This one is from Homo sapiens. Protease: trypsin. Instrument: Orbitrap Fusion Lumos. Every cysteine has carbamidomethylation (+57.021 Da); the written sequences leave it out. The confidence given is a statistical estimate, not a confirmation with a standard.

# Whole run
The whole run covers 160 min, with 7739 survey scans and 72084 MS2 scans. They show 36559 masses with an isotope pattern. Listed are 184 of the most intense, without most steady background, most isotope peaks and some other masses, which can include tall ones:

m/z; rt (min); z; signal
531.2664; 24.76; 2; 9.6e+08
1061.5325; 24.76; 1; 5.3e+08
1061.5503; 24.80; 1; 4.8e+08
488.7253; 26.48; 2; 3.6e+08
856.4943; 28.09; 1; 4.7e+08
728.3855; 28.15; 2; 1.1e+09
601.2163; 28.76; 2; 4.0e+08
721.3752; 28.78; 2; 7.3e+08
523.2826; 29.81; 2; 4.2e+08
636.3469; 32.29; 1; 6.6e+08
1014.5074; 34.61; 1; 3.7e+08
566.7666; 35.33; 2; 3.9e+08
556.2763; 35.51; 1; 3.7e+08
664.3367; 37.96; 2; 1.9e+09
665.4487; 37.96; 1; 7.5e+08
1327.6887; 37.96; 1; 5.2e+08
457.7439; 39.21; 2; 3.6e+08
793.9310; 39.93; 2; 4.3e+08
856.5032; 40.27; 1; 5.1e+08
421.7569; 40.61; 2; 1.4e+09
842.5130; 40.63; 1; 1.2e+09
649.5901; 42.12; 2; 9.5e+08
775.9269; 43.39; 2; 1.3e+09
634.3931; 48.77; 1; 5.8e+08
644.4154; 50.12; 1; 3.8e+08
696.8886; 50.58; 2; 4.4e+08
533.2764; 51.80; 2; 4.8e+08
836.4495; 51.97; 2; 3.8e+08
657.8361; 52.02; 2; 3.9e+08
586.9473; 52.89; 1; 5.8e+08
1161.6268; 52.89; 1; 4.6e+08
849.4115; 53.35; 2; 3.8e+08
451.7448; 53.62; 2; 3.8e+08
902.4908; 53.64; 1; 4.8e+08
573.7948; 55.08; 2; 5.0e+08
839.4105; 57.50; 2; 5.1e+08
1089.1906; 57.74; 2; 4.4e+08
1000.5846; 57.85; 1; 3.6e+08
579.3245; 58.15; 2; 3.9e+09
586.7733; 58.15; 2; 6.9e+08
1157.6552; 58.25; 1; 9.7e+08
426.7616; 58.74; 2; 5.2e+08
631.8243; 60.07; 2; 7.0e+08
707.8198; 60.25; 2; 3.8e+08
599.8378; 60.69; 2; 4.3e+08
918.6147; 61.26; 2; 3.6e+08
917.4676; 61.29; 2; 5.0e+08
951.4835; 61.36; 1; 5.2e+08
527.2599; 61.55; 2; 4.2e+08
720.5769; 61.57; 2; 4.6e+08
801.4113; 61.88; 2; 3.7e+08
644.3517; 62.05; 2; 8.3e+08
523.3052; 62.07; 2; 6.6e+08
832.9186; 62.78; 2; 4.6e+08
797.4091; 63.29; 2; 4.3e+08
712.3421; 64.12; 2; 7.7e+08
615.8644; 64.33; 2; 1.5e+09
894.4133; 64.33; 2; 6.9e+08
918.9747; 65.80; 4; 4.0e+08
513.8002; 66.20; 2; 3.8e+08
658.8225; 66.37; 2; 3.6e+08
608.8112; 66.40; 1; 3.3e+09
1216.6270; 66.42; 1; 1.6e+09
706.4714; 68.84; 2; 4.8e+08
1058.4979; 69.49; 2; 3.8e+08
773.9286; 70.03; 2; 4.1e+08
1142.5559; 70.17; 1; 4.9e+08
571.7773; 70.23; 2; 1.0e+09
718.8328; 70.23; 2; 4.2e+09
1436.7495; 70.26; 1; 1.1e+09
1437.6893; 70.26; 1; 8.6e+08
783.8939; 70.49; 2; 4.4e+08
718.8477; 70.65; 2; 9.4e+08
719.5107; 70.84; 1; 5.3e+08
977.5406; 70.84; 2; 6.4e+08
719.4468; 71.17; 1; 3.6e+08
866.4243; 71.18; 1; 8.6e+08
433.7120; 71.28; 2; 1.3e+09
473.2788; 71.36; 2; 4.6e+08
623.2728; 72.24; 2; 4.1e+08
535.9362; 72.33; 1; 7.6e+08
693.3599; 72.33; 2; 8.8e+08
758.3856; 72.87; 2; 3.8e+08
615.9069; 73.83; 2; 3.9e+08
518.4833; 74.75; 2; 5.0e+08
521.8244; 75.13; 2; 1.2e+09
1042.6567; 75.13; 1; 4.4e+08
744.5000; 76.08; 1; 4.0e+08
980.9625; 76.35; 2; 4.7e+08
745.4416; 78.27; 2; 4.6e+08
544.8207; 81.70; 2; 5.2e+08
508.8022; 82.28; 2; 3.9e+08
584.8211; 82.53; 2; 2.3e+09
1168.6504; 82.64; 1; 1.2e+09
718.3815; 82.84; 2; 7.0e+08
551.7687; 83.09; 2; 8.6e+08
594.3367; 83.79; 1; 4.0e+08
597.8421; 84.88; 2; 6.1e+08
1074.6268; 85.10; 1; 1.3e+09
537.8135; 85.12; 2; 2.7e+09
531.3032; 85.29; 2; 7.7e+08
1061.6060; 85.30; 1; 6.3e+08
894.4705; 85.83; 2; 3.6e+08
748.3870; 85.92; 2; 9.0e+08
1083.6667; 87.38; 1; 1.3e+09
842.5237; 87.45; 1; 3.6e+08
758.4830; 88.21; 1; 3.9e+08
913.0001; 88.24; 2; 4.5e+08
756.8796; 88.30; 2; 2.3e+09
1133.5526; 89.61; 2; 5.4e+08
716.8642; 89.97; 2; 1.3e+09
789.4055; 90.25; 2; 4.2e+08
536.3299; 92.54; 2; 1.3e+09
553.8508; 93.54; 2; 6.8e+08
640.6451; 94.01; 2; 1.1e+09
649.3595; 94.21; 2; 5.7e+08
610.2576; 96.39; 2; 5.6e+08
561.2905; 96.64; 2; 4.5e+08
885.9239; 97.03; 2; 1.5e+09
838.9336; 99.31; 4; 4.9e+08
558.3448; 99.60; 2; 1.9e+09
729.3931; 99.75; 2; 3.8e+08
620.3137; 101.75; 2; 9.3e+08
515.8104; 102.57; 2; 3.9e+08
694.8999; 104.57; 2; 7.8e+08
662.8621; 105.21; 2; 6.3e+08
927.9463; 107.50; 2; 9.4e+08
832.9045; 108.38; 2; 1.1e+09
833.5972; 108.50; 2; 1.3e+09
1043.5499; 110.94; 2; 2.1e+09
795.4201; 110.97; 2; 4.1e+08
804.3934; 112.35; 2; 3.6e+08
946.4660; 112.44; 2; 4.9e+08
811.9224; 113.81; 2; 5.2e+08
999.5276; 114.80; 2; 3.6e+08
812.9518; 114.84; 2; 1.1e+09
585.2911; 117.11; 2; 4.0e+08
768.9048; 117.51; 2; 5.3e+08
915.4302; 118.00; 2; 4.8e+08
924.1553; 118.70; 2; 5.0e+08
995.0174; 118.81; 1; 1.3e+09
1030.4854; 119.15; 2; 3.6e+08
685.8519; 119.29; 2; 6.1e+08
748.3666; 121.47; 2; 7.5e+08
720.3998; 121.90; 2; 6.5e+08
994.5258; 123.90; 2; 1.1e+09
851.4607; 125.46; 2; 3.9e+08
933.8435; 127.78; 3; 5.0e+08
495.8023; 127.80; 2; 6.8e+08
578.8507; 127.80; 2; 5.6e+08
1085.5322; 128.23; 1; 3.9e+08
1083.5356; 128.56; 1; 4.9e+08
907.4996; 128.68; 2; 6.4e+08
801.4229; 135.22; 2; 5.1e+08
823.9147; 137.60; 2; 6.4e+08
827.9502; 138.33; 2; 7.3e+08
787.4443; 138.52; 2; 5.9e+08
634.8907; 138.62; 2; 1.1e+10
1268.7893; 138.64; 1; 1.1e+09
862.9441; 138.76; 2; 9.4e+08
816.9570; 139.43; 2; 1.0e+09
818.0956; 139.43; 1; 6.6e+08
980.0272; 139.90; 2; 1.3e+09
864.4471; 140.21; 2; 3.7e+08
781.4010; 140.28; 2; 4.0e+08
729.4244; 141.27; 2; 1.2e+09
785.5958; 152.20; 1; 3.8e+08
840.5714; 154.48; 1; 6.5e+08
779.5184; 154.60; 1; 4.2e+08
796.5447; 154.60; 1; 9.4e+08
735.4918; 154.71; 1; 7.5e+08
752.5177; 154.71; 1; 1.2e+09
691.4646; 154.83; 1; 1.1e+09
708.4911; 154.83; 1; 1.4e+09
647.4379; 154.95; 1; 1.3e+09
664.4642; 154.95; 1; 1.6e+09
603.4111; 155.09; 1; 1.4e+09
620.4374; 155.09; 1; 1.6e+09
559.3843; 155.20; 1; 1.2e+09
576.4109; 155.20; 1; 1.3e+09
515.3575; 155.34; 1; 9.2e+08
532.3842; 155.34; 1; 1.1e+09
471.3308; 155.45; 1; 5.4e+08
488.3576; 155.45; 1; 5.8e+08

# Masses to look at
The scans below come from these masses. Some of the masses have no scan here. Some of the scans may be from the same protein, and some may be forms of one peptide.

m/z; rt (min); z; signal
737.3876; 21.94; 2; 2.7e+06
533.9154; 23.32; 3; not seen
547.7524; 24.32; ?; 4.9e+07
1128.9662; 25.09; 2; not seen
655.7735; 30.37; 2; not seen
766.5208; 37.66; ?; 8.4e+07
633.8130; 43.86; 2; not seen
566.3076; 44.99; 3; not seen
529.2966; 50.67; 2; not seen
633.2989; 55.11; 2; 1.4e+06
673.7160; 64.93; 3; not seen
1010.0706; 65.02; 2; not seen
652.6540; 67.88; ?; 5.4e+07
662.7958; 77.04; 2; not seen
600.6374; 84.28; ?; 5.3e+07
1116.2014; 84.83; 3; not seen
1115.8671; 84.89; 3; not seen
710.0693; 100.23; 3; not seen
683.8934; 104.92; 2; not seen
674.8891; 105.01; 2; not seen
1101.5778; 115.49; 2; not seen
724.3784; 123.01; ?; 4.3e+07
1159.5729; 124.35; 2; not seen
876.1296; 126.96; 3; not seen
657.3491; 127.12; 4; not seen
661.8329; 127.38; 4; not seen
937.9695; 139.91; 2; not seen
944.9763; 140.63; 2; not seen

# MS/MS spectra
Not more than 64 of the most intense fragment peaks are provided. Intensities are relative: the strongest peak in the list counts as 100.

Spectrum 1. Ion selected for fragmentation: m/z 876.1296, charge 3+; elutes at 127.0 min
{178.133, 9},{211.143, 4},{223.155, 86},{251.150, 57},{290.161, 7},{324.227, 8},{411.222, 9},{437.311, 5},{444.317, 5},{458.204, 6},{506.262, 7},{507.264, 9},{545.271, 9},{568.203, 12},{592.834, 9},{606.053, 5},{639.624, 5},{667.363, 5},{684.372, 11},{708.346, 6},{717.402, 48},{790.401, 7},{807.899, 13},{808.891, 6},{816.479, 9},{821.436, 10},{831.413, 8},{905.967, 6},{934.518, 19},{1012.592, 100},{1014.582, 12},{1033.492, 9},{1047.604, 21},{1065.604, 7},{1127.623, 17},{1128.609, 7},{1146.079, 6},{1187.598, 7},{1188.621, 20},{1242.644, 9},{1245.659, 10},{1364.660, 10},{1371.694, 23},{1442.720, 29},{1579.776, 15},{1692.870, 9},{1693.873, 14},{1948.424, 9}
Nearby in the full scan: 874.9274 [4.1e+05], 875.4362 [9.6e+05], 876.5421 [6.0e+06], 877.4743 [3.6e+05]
First choice: HISCPLLILHAEDDPVVPFQLGR [very high]
From: Lysophosphatidylserine lipase ABHD12 (ABHD12, Q8N2K0)
Annotation:
y9	1012.592
a2	223.155
b2	251.150
y6	717.402
y13	1442.720
y12	1371.694
b9	1047.604
y21 2+	1188.621
b8	934.518
y10	1127.623
y14	1579.776
y15 M+1	1693.873
b14 2+	807.899
b7	821.436
y7	816.479
b7 2+	411.222
y15	1692.870
y11	1242.644
b10 2+	592.834
internal PLL	324.227
y14 2+	790.401
internal ISCP	458.204
b16 2+	905.967
b6	708.346
internal PLLI	437.311
internal PL	211.143

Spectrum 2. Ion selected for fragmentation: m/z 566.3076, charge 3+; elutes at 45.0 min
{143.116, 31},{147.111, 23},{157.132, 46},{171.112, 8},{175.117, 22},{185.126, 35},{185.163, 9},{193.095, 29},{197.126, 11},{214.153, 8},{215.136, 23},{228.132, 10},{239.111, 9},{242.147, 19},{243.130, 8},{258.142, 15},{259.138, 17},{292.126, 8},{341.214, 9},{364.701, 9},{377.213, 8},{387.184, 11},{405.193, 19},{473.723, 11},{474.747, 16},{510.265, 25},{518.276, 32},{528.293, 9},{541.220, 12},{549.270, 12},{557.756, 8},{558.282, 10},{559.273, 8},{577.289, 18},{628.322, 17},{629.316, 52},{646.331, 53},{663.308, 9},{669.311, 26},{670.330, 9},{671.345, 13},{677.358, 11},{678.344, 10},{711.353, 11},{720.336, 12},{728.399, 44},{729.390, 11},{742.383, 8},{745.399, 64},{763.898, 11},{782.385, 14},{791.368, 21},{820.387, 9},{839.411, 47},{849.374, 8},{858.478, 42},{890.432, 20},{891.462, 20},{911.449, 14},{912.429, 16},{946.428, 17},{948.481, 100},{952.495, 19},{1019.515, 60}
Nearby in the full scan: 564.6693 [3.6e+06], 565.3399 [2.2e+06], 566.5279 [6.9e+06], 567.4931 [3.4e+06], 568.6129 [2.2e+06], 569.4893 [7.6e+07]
First choice: AVKPEEGQLVQLEEK [very high]
From: ATP-binding cassette sub-family C member 5 (ABCC5, O15440)
Annotation:
y6	745.399
y5	646.331
b8	839.411
y7	858.478
y4	518.276
a2	143.116
y1	147.111
b9	952.495
y3	405.193
y5-H2O	628.322
y2-H2O	258.142
internal PEEGQ	541.220
y13 2+	763.898
y3-H2O	387.184
b7	711.353
internal QLV	341.214
b2	171.112

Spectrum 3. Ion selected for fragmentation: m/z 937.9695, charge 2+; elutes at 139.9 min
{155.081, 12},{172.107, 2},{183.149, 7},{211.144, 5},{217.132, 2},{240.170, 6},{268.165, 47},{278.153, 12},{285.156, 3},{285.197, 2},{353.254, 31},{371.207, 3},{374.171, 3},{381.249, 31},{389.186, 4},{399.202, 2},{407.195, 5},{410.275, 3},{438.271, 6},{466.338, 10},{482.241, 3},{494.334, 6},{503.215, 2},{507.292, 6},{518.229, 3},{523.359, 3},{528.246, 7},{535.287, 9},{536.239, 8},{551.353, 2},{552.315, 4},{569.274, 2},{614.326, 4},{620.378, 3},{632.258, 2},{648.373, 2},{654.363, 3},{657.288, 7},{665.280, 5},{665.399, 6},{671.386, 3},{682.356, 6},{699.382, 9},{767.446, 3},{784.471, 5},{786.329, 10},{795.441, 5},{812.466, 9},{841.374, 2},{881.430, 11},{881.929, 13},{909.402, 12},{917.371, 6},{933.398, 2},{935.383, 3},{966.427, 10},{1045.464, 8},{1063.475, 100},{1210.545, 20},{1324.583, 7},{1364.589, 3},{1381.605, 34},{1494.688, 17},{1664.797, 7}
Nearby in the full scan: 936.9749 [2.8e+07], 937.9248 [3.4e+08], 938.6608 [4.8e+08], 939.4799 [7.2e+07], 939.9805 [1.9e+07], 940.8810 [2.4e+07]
First choice: LPGLLGNFPGPFEEEMK [very high]
From: Acid ceramidase (ASAH1, Q13510)
Annotation:
y9	1063.475
b3	268.165
y12	1381.605
a4	353.254
b4	381.249
y10	1210.545
y13	1494.688
y16 2+ M+1	881.929
y7	909.402
y2	278.153
internal PG	155.081
y16 2+	881.430
y8	966.427
a5	466.338
b8	812.466
y4	536.239
y9-H2O	1045.464
internal PGPFEE	657.288
y15	1664.797
a2	183.149
internal PGPFE	528.246
y11	1324.583
a3	240.170
b5	494.334
b7	665.399
internal PGLLG	438.271
a8	784.471
y5	665.280
b8-NH3	795.441
b2	211.144
y3	407.195
internal PGLLGN	552.315
y3-H2O	389.186
y12-NH3	1364.589
internal LGN	285.156
y4-H2O	518.229
internal PFE	374.171
a6	523.359
b7-NH3	648.373
b6	551.353
internal PFEE	503.215
internal PFEEE	632.258
internal FPGP	399.202

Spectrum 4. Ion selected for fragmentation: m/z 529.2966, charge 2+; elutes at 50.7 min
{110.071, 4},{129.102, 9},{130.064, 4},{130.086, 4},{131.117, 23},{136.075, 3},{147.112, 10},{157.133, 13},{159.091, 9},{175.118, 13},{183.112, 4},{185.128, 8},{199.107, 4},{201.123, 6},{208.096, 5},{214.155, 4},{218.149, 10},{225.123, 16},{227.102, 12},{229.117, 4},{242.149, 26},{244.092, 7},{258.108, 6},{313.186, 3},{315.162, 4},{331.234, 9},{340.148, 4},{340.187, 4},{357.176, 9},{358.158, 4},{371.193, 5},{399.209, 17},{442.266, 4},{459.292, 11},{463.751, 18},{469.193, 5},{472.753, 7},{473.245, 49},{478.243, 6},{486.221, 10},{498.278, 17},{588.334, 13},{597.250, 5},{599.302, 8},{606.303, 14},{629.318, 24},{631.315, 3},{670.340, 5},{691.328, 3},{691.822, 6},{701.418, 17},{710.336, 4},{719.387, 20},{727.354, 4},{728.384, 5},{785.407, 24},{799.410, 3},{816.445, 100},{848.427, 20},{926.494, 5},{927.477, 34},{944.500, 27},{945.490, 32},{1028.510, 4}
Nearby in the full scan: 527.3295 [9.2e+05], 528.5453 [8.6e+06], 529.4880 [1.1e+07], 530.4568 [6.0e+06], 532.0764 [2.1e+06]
First choice: IQDLEQLAK [very high]
From: Vesicle transport protein SEC20 (BNIP1, Q12981)
Annotation:
y7	816.445
y8-NH3	927.477
y8	944.500
b2	242.149
y8-H2O 2+	463.751
y6	701.418
b2-NH3	225.123
internal LA-CO	157.133
y5	588.334
y4	459.292
y1	147.112
internal QDLE	486.221
y2	218.149
y3	331.234
b3	357.176
y1-H2O	129.102
internal LA	185.128
b5	599.302
internal QD	244.092
y8 2+	472.753
internal EQ	258.108
y2-NH3	201.123
internal LEQ	371.193
y8-H2O	926.494
b3-NH3	340.148
internal DLE	358.158
y1-NH3	130.086
a2	214.155
internal DL	229.117
b6-NH3	710.336
y4-NH3	442.266
b6	727.354
internal QLA	313.186
y7-NH3	799.410

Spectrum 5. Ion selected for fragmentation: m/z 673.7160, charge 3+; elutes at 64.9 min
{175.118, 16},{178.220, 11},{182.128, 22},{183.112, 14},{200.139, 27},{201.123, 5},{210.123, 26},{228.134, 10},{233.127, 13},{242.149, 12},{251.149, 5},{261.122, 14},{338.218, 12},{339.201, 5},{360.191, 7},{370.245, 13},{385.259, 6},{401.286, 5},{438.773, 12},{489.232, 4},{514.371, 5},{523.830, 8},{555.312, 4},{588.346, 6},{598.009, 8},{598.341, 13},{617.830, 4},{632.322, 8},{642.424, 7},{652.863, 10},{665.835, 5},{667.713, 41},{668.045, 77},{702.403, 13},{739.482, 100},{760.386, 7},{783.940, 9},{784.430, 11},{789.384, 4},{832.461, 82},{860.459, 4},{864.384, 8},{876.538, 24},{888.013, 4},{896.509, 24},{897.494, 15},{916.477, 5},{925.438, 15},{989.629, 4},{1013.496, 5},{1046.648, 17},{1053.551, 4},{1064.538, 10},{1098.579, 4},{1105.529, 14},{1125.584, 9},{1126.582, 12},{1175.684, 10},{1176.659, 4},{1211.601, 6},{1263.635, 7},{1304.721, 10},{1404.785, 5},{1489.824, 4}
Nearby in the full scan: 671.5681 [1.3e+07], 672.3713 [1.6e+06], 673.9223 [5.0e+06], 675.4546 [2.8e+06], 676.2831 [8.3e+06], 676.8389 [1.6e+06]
First choice: QVKPYVEEGLHPQIIIR [very high]
From: T-complex protein 1 subunit eta (CCT7, Q99832)
Annotation:
y6	739.482
y14 2+	832.461
prec-NH3 3+	668.045
prec-H2O 3+	667.713
a2	200.139
b2-H2O	210.123
y7	876.538
y15 2+	896.509
y9	1046.648
y1	175.118
internal PY	261.122
y12 2+	702.403
y6 2+	370.245
b5-H2O	598.341
internal PY-CO	233.127
b10-NH3	1126.582
internal QI	242.149
b3-H2O	338.218
y7 2+	438.773
y11	1304.721
b2	228.134
y10	1175.684
y11 2+	652.863
b10-H2O	1125.584
y13 2+	783.940
y9 2+	523.830
b11-NH3 2+	632.322
y15 3+	598.009
b11-NH3	1263.635
internal PYV	360.191
y5	642.424
y10 2+	588.346
b9-NH3	1013.496
y4	514.371
y3	401.286
internal LH	251.149
b3-NH3	339.201
internal PYVE	489.232
y8	989.629
y14 3+	555.312

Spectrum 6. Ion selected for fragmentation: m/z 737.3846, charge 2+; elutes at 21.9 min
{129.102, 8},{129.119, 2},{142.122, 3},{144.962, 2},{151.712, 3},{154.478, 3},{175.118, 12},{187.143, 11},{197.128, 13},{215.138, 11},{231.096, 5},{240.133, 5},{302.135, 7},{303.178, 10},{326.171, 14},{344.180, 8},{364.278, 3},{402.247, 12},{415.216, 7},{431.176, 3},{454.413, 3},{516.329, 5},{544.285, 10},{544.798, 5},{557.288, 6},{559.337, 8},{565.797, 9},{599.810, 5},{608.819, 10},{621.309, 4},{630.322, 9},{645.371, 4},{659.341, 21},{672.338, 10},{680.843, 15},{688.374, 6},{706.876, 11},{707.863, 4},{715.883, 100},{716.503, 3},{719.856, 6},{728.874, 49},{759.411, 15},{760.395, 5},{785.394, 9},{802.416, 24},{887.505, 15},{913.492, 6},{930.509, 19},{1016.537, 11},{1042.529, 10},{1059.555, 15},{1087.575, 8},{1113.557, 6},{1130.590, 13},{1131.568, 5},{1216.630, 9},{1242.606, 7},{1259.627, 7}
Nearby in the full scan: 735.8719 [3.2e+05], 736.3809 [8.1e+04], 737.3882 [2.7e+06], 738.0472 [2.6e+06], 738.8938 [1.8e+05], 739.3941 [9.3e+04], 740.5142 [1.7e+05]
First choice: ITEAEKNER[+0.9840]VQR [high]
From: Ezrin (EZR, P15311)
Annotation:
prec-NH3 2+	728.874
y6	802.416
y7	930.509
y8	1059.555
y11 2+	680.843
b3-H2O	326.171
b2-H2O	197.128
y9	1130.590
y3	402.247
y1	175.118
b2	215.138
a2	187.143
y2	303.178
y11-NH3 2+	672.338
y8-NH3	1042.529
y6-NH3	785.394
y10 2+	630.322
y9 2+	565.797
b3	344.180
y4	559.337
y10-NH3	1242.606
y10	1259.627
internal TEA	302.135
b4	415.216
y9-NH3 2+	557.288
y9-NH3	1113.557
y5	688.374
y7-NH3	913.492
internal TE	231.096
y10-H2O 2+	621.309
internal TEAE	431.176

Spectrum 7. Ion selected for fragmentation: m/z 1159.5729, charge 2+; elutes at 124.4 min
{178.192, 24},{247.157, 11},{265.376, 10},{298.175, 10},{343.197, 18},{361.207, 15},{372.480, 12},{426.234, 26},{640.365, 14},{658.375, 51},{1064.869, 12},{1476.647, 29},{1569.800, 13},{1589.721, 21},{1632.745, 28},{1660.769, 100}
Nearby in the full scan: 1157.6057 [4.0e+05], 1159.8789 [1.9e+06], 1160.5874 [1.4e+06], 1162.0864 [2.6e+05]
First choice: ACEQFLLDNRNDLAPSLQTL [high]
From: Isoform 2 of Acyl-coenzyme A thioesterase 11 (ACOT11, Q8WXI4-2)
Annotation:
b14	1660.769
y6	658.375
b12	1476.647
internal PSLQ	426.234
b13	1589.721
y3-H2O	343.197
y3	361.207
y6-H2O	640.365
internal PSL	298.175

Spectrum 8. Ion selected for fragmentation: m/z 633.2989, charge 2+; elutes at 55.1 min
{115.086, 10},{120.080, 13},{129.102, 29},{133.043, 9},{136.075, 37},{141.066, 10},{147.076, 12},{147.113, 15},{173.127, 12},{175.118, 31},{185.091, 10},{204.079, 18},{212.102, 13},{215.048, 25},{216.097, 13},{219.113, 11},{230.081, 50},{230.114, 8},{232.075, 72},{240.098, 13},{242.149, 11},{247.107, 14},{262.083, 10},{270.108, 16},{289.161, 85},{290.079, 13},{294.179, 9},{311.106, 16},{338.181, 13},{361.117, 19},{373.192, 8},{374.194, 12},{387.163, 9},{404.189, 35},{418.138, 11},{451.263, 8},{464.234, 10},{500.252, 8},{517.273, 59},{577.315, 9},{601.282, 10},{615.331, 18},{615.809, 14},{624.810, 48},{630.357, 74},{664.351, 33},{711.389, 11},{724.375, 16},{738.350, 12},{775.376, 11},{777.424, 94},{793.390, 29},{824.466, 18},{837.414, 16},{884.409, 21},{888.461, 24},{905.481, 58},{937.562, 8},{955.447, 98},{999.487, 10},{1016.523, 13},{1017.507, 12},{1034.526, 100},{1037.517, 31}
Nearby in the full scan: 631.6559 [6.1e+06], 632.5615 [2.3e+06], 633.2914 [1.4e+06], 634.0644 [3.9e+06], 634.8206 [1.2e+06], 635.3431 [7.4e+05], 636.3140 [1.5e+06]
First choice: ACEQFLLDNR [very high]
From: Isoform 2 of Acyl-coenzyme A thioesterase 11 (ACOT11, Q8WXI4-2)
Annotation:
y8	1034.526
y6	777.424
y2	289.161
y5	630.357
b2	232.075
y4	517.273
y7	905.481
y3	404.189
y1	175.118
y7-NH3	888.461
b3	361.117
a2	204.079
y8-H2O	1016.523
immonium F	120.080
internal CE	290.079
y8-NH3	1017.507
internal CEQ	418.138
internal CE-CO	262.083
immonium C(cam)	133.043
y3-NH3	387.163

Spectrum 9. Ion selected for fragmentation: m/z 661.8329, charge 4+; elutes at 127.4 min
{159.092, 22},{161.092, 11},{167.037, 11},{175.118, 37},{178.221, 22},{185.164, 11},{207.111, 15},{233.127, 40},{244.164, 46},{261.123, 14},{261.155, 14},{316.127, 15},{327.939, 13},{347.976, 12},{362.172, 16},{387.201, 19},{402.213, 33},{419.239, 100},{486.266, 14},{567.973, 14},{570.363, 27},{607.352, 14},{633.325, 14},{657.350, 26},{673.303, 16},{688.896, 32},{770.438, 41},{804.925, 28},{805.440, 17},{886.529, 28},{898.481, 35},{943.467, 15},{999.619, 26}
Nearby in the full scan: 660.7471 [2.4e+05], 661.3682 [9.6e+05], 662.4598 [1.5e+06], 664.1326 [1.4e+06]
First choice: TSQENISFETMYDVLSTKPVLNK [high]
From: Acid ceramidase (ASAH1, Q13510)
Annotation:
y12 2+	688.896
y14 2+	804.925
y8	886.529
y5	570.363
y9	999.619
b6	673.303
y2	261.155
y11 2+	607.352
a2	161.092

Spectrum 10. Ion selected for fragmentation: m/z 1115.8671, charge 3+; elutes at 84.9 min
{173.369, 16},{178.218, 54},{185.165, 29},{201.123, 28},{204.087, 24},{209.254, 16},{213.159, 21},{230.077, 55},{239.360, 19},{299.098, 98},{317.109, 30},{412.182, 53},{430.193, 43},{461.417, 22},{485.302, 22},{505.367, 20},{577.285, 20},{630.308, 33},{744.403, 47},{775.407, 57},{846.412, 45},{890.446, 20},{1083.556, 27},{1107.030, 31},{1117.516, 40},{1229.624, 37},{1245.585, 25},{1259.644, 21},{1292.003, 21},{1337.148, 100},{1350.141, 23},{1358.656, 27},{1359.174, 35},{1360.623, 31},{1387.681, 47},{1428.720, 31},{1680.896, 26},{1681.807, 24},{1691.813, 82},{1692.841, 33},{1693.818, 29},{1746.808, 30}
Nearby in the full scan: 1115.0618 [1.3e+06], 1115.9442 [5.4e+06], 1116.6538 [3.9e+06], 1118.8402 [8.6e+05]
First choice: NDSLVTPSPQ[+0.9840]QARVCPPHMLPEDGANLSSAR [low]; NDSLVTPSPQQ[+0.9840]ARVCPPHMLPEDGANLSSAR [low]
From: a variant or close relative of Mitochondrial fission factor (MFF, Q9GZY8)
Annotation (first sequence):
b3-H2O	299.098
y16	1691.813
y8	775.407
b2	230.077
b4-H2O	412.182
y16 2+	846.412
b4	430.193
y12	1229.624
b6	630.308
b20-NH3 2+	1107.030
b3	317.109
internal LV-CO	185.165
internal SL	201.123
y25 2+	1358.656
b25 2+	1350.141
internal LV	213.159
y9	890.446

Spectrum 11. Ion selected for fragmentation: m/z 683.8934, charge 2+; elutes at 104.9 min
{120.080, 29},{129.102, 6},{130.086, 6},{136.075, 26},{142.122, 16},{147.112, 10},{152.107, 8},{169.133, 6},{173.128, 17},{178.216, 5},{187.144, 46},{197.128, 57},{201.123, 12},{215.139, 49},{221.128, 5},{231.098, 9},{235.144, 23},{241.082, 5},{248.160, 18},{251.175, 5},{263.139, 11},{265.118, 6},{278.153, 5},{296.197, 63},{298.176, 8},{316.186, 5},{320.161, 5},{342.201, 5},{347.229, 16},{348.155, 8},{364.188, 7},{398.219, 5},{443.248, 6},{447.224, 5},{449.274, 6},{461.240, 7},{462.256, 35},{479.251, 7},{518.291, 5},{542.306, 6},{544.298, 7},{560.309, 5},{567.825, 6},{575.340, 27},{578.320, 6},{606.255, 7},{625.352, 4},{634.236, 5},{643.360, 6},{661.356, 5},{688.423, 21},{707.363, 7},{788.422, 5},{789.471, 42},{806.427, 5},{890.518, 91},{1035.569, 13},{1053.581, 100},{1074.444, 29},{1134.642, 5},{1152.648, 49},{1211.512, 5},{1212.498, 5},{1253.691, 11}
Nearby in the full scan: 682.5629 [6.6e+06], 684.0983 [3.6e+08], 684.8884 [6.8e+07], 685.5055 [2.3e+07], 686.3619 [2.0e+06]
First choice: LTVYTTLIDVTK [very high]
From: Acid ceramidase (ASAH1, Q13510)
Annotation:
y9	1053.581
y8	890.518
b3-H2O	296.197
b2-H2O	197.128
y10	1152.648
b2	215.139
a2	187.144
y7	789.471
y4	462.256
y5	575.340
immonium Y	136.075
internal VY-CO	235.144
y6	688.423
y2	248.160
internal TV-CO	173.128
y3	347.229
y9-H2O	1035.569
internal TV	201.123
internal VY	263.139
y11	1253.691
y1	147.112
internal TTL-H2O	298.176
internal TVY	364.188
internal YTTL	479.251
internal TLID	443.248
internal YT	265.118
y1-H2O	129.102
y1-NH3	130.086
y10-H2O 2+	567.825
b5	578.320
b5-H2O	560.309
internal LID	342.201
y9-H2O 2+	518.291
b6-H2O	661.356
internal TTL	316.186
y10-H2O	1134.642

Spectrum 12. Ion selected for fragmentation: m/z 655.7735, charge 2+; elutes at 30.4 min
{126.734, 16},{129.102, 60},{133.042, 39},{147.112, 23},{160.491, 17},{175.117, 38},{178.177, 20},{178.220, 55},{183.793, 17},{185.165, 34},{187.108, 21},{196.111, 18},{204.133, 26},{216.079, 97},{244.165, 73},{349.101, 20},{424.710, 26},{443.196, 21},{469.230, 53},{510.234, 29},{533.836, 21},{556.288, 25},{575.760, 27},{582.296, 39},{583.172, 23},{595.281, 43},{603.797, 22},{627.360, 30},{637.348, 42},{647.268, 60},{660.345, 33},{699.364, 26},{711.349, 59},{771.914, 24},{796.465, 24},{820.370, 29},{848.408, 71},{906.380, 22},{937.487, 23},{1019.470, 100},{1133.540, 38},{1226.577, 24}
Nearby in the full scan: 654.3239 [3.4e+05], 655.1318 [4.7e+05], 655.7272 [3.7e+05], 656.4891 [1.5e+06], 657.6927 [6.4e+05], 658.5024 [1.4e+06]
First choice: CMGNHELYMR [very high]
From: Ezrin (EZR, P15311) (or a close relative)
Annotation:
y8	1019.470
y6	848.408
prec-NH3 2+	647.268
y5	711.349
y3	469.230
y4	582.296
a1	133.042
y1	175.117
y8 2+	510.234
y9 2+	575.760
y6 2+	424.710
b5-NH3	583.172
b3	349.101

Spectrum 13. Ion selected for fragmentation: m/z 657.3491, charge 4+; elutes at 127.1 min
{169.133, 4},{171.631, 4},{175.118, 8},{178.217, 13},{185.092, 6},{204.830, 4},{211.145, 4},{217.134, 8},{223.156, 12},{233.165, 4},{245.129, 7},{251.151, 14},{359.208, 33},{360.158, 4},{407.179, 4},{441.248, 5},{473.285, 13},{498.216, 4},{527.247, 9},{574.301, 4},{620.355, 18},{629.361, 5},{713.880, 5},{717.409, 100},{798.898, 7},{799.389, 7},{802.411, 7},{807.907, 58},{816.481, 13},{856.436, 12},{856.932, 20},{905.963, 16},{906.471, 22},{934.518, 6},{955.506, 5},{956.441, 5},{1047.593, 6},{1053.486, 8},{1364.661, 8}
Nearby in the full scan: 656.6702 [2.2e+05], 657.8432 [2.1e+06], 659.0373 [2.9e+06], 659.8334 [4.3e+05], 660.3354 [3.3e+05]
The same neutral mass as scan 1, at another charge and at about the same time. Shared peaks include scan 1's b2, b8, b9, b14 2+, b16 2+, y6 and y7.
First choice: HISCPLLILHAEDDPVVPFQLGR [very high]
From: Lysophosphatidylserine lipase ABHD12 (ABHD12, Q8N2K0)
Annotation:
y6	717.409
b14 2+	807.907
y6 2+	359.208
b16 2+ M+1	906.471
b15 2+ M+1	856.932
y5	620.355
b16 2+	905.963
b2	251.151
y4	473.285
y7	816.481
a2	223.156
b15 2+	856.436
y1	175.118
internal PF-CO	217.134
internal PF	245.129
b14-H2O 2+	798.898
b8	934.518
b9	1047.593
b17 2+	955.506
b4	498.216
internal PL	211.145

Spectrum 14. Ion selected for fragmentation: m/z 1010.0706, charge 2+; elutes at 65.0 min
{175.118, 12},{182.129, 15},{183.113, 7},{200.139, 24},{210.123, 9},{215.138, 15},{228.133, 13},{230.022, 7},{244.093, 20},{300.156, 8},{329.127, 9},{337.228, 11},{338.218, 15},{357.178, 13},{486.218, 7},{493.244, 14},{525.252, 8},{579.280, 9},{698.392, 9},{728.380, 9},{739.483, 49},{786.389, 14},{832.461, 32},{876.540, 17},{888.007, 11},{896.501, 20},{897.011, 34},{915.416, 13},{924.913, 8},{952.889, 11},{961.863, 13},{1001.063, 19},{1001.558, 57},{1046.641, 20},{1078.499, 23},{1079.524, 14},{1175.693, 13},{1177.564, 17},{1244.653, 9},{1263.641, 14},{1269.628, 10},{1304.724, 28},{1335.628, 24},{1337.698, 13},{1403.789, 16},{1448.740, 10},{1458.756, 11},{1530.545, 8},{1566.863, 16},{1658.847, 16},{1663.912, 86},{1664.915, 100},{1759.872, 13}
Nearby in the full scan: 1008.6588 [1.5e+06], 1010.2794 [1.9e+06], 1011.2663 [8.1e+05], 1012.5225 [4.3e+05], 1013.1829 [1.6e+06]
Same neutral mass as scan 5, at another charge and at about the same time. The peaks in common include that scan's y1, y6, y7, y9, y10, y11, y14 2+ and y15 2+.
First choice: QVKPYVEEGLHPQIIIR [very high]
From: T-complex protein 1 subunit eta (CCT7, Q99832)
Annotation:
y14 M+1	1664.915
y14	1663.912
prec-NH3 2+	1001.558
y6	739.483
y15 2+ M+1	897.011
y14 2+	832.461
y11	1304.724
a2	200.139
y15 2+	896.501
y9	1046.641
prec-H2O 2+	1001.063
y7	876.540
y13	1566.863
y12	1403.789
b3-H2O	338.218
b11-NH3	1263.641
y10	1175.693
b2	228.133
y1	175.118
y15-NH3 2+	888.007
b6-NH3	698.392
b2-H2O	210.123
internal EGL	300.156
Likely also present: GADINAPDKHHITPLLSAVYEGHVSCVK (3+), giving b3 244.093, b4 357.178, y4 493.244, y7 786.389, y9 1078.499, y10 1177.564, b12 1269.628, y12 1335.628, y15 1658.847

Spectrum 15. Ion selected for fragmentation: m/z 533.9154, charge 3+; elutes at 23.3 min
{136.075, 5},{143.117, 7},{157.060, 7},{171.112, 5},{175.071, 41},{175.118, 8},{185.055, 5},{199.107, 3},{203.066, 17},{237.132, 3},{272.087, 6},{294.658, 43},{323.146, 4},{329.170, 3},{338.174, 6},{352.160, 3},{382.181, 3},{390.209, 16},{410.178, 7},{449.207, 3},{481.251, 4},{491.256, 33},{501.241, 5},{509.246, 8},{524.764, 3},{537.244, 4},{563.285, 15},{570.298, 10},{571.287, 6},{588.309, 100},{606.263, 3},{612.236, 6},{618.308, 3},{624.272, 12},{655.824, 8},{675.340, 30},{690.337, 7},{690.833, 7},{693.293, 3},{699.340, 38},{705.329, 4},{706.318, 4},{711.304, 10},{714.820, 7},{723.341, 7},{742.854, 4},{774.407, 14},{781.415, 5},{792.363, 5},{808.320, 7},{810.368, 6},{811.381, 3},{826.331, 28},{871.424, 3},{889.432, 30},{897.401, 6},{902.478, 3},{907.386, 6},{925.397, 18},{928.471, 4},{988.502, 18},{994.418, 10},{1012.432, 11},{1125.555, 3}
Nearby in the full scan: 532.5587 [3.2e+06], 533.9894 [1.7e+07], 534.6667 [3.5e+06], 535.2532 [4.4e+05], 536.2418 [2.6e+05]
First choice: DSSGQHVDVSPTSQR [very high]
From: Aconitate hydratase, mitochondrial (ACO2, Q99798)
Annotation:
y5	588.309
y5 2+	294.658
a2	175.071
y13 2+	699.340
y4	491.256
y8	889.432
y6	675.340
b8	826.331
b9	925.397
y9	988.502
b2	203.066
y3	390.209
y10 2+	563.285
y7	774.407
b10	1012.432
b10-H2O	994.418
b7	711.304
y5-H2O	570.298
y12 2+	655.824
y1	175.118
internal SGQH	410.178
y13-NH3 2+	690.833
b8-H2O	808.320
y13-H2O 2+	690.337
y5-NH3	571.287
b6	612.236
b3-H2O	272.087
y6 2+	338.174
a9	897.401
b9-H2O	907.386
b2-H2O	185.055
internal PT-CO	171.112
y14 2+	742.854
internal GQH	323.146
y8-H2O	871.424
internal HVD	352.160
y10	1125.555
internal HV	237.132
internal PT	199.107
y6-H2O 2+	329.170
b7-H2O	693.293
y11-H2O 2+	618.308

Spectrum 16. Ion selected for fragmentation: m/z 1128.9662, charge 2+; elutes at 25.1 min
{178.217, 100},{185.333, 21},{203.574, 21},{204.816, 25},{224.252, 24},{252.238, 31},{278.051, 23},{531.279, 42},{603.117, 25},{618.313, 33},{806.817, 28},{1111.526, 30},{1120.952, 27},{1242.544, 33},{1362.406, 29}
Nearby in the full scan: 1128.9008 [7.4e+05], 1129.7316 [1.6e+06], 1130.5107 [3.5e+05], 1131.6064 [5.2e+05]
First choice: GNHCEECKEGFYQSPDATK [low]
From: Multiple epidermal growth factor-like domains protein 9 (MEGF9, Q9H1U4), if the peptide is right
Annotation:
y5	531.279
y11	1242.544
y6	618.313

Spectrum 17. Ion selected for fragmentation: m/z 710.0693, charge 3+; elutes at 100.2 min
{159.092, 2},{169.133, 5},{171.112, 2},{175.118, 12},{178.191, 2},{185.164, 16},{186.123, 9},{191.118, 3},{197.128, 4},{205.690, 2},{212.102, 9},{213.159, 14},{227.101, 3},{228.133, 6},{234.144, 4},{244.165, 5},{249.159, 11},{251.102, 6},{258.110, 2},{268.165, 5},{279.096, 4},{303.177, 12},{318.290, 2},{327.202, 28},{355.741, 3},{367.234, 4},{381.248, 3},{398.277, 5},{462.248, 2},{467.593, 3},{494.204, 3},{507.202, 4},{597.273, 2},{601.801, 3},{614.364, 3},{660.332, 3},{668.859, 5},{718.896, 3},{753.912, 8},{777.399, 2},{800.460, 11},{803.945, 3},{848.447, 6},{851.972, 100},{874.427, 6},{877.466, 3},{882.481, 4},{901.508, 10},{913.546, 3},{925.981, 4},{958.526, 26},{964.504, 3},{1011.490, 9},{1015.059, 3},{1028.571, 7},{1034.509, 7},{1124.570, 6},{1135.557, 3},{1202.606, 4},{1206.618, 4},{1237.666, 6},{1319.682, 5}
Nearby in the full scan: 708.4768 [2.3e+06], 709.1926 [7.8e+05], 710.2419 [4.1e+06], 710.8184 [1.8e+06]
First choice: VLNVPVAVIAGNRPNYLYR [high]
From: Protein O-linked-mannose beta-1,2-N-acetylglucosaminyltransferase 1 (POMGNT1, Q8WZA1)
Annotation:
y15 2+	851.972
b3	327.202
y17 2+	958.526
a2	185.164
b2	213.159
y1	175.118
y16 2+	901.508
internal PN	212.102
y13 2+	753.912
internal LN	228.133
internal VP-CO	169.133
internal PVA	268.165
y11 2+	668.859
y11-NH3	1319.682
internal VP	197.128
internal VPVA	367.234
y9-NH3	1135.557
y7-NH3	964.504
internal VA	171.112
Likely also present: DYIDISVAVATPR (2+), giving b2 279.096, y6 614.364, y8 800.460, y9 913.546, y10 1028.571

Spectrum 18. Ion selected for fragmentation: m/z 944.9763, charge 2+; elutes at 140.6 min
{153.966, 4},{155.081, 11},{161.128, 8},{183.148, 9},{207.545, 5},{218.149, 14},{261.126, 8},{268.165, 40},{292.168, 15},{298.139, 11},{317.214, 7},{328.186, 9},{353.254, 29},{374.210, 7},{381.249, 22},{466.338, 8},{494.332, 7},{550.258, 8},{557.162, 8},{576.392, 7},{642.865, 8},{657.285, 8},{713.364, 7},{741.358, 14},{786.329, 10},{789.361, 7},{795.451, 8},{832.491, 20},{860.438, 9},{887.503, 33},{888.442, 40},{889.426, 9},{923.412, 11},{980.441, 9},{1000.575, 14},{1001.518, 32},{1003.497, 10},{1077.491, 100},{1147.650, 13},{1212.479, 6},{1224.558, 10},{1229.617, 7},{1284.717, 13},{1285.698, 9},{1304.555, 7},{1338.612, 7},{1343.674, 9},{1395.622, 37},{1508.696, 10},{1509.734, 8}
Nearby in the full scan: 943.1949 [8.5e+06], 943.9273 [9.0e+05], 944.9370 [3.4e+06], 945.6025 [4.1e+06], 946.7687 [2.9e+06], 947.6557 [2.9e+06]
First choice: unidentified

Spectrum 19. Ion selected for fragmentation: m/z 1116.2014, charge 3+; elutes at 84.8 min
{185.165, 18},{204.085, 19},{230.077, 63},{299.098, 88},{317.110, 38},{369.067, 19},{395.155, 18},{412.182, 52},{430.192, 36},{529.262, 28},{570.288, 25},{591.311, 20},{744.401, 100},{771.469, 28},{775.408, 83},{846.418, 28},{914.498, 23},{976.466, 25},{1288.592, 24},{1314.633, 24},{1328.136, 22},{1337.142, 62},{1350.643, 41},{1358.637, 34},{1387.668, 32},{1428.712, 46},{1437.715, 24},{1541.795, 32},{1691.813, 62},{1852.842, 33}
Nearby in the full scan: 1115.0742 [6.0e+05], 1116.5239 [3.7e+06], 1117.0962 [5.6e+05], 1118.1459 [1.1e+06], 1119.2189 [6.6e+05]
First choice: NDSLVTPSPQ[+0.9840]QARVCPPHMLPEDGANLSSAR picked at isotope +1 [low]; NDSLVTPSPQQ[+0.9840]ARVCPPHMLPEDGANLSSAR picked at isotope +1 [low]
From: a variant or close relative of Mitochondrial fission factor (MFF, Q9GZY8)
Annotation (first sequence):
b3-H2O	299.098
y8	775.408
b2	230.077
y16	1691.813
b4-H2O	412.182
b3	317.110
b4	430.192
y25 2+	1358.637
b5	529.262
y16 2+	846.418
b24 2+	1314.633

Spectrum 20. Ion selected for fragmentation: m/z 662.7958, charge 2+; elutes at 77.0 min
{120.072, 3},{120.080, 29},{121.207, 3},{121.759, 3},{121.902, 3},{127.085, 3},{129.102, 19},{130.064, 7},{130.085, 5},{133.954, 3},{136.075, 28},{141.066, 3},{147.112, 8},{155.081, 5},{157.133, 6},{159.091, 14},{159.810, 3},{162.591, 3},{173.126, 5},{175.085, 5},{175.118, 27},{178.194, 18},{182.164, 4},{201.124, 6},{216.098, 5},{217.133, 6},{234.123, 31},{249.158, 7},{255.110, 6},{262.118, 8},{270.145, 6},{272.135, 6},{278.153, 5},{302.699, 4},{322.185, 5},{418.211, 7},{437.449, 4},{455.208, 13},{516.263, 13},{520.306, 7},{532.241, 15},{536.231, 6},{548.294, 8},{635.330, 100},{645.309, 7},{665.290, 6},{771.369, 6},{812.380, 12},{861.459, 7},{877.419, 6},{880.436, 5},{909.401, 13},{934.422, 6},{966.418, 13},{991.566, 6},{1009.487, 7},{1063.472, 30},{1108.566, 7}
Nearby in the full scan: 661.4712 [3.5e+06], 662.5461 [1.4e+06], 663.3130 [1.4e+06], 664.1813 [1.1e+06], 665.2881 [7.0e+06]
Compared with scan 3, the neutral mass is about 550.35 Da lighter. The peaks in common include scan 3's y2, y4, y7, y8 and y9. Moved by the same mass: scan 3's b8 to 262.118 (b2 here).
First choice: NFPGPFEEEMK [very high]
From: Acid ceramidase (ASAH1, Q13510)
Annotation:
a2	234.123
y9	1063.472
immonium F	120.080
y1-H2O	129.102
y9 2+	532.241
y8	966.418
y7	909.401
y7 2+	455.208
y1	147.112
b2	262.118
y4	536.231
y1-NH3	130.085
y2	278.153

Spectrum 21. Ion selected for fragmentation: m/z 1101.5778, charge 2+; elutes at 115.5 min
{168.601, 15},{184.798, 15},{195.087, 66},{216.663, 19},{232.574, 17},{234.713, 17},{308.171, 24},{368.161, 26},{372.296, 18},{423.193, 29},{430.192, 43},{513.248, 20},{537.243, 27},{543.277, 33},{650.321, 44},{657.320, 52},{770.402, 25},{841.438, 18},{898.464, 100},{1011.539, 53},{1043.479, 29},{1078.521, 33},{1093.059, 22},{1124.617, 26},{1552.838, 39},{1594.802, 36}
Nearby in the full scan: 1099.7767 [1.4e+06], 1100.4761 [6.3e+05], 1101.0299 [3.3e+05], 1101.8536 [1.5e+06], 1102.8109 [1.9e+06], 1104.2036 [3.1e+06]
First choice: GHLDNISNNLLIGAINIEN[-17.0265]GK [moderate]
From: Aconitate hydratase, mitochondrial (ACO2, Q99798), if the peptide is right
Annotation:
y9	898.464
b2	195.087
y10	1011.539
y6	657.320
b6	650.321
y4	430.192
y15	1552.838
y5	543.277
b10	1078.521
b4	423.193
b5	537.243
y11	1124.617
y7	770.402
b3	308.171
prec-NH3 2+	1093.059
y8	841.438

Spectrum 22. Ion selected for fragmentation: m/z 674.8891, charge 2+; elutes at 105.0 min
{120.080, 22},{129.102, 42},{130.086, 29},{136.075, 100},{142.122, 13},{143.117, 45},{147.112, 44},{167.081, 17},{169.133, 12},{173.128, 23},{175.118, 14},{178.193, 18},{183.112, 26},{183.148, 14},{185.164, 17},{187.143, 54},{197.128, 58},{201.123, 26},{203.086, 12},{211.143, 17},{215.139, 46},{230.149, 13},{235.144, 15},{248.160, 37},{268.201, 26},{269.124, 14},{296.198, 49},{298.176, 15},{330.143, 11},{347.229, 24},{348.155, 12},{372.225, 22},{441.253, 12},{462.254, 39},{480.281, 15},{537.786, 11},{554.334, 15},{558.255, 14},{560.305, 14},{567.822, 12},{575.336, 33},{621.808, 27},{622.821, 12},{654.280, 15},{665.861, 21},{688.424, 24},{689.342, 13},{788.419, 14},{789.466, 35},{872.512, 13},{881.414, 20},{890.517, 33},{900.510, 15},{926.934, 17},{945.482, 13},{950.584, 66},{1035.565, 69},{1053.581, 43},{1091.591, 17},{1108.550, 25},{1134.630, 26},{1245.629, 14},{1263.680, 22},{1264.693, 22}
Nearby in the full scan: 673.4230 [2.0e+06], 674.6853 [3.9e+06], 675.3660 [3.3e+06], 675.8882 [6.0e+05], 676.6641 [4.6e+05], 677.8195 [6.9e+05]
First choice: none found

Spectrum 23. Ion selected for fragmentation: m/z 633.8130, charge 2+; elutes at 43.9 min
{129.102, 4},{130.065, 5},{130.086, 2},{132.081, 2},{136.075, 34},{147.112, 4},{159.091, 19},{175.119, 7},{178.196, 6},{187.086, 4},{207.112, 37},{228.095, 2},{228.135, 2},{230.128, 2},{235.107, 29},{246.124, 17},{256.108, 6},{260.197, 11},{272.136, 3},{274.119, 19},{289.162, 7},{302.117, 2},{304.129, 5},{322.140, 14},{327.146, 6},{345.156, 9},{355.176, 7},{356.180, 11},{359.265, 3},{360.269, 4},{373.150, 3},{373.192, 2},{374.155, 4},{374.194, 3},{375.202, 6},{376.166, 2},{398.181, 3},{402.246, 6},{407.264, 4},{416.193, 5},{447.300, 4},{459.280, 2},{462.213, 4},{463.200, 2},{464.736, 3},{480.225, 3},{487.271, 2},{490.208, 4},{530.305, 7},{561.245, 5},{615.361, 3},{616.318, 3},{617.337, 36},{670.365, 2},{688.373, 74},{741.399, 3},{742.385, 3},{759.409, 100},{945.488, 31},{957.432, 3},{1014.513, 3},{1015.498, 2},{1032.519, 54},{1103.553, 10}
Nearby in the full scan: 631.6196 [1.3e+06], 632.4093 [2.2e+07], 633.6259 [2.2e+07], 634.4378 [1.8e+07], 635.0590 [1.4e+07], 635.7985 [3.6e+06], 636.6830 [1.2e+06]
First choice: YASWAASQINR [very high]
From: ER membrane protein complex subunit 2 (EMC2, Q15006)
Annotation:
y7	759.409
y6	688.373
y9	1032.519
a2	207.112
y5	617.337
immonium Y	136.075
y8	945.488
b2	235.107
immonium W	159.091
internal SW	274.119
internal SW-CO	246.124
b3	322.140
y10	1103.553
internal ASW	345.156
y2	289.162
y1	175.119
y4	530.305
y3	402.246
internal SW-H2O	256.108
internal ASW-H2O	327.146
b3-H2O	304.129
b5-H2O	561.245
internal ASWA	416.193
b4-H2O	490.208
y8-NH3 2+	464.736
y9-H2O	1014.513
y7-H2O	741.399
y2-NH3	272.136
y7-NH3	742.385
y9-NH3	1015.498
y6-H2O	670.365
internal IN	228.135

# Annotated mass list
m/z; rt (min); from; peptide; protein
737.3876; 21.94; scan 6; ITEAEKNER[+0.9840]VQR; EZR
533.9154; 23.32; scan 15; DSSGQHVDVSPTSQR; ACO2
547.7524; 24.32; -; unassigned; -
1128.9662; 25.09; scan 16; GNHCEECKEGFYQSPDATK (uncertain); MEGF9, if the peptide is right
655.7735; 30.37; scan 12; CMGNHELYMR; EZR (or a close relative)
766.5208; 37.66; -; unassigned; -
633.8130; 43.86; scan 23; YASWAASQINR; EMC2
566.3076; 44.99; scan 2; AVKPEEGQLVQLEEK; ABCC5
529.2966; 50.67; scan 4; IQDLEQLAK; BNIP1
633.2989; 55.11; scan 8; ACEQFLLDNR; ACOT11
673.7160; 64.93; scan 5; QVKPYVEEGLHPQIIIR; CCT7
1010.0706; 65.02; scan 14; QVKPYVEEGLHPQIIIR; CCT7
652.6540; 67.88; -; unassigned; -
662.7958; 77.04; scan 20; NFPGPFEEEMK; ASAH1
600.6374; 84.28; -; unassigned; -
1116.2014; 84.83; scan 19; NDSLVTPSPQ[+0.9840]QARVCPPHMLPEDGANLSSAR picked at isotope +1 (uncertain); a variant or close relative of MFF
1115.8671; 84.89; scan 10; NDSLVTPSPQ[+0.9840]QARVCPPHMLPEDGANLSSAR (uncertain); a variant or close relative of MFF
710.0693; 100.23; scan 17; VLNVPVAVIAGNRPNYLYR; POMGNT1
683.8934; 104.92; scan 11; LTVYTTLIDVTK; ASAH1
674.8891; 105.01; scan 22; unassigned; -
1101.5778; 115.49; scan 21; GHLDNISNNLLIGAINIEN[-17.0265]GK (uncertain); ACO2, if the peptide is right
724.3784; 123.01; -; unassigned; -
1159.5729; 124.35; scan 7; ACEQFLLDNRNDLAPSLQTL; ACOT11
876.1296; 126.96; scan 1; HISCPLLILHAEDDPVVPFQLGR; ABHD12
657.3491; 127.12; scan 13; HISCPLLILHAEDDPVVPFQLGR; ABHD12
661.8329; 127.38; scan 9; TSQENISFETMYDVLSTKPVLNK; ASAH1
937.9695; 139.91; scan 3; LPGLLGNFPGPFEEEMK; ASAH1
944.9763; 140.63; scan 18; unassigned; -

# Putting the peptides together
- Scans 3, 9, 11 and 20: 4 peptides of Acid ceramidase (ASAH1, Q13510). These scans cover residues 101-117 and 344-378 of its 395 residues.
- Scans 6 and 12: 2 peptides of Ezrin (EZR, P15311). These scans cover residues 284-293 and 518-529 of its 586 residues. 1 of the peptides could also come from a close relative.
- Scans 7 and 8: 2 peptides of Isoform 2 of Acyl-coenzyme A thioesterase 11 (ACOT11, Q8WXI4-2). These scans cover residues 575-594 of its 594 residues.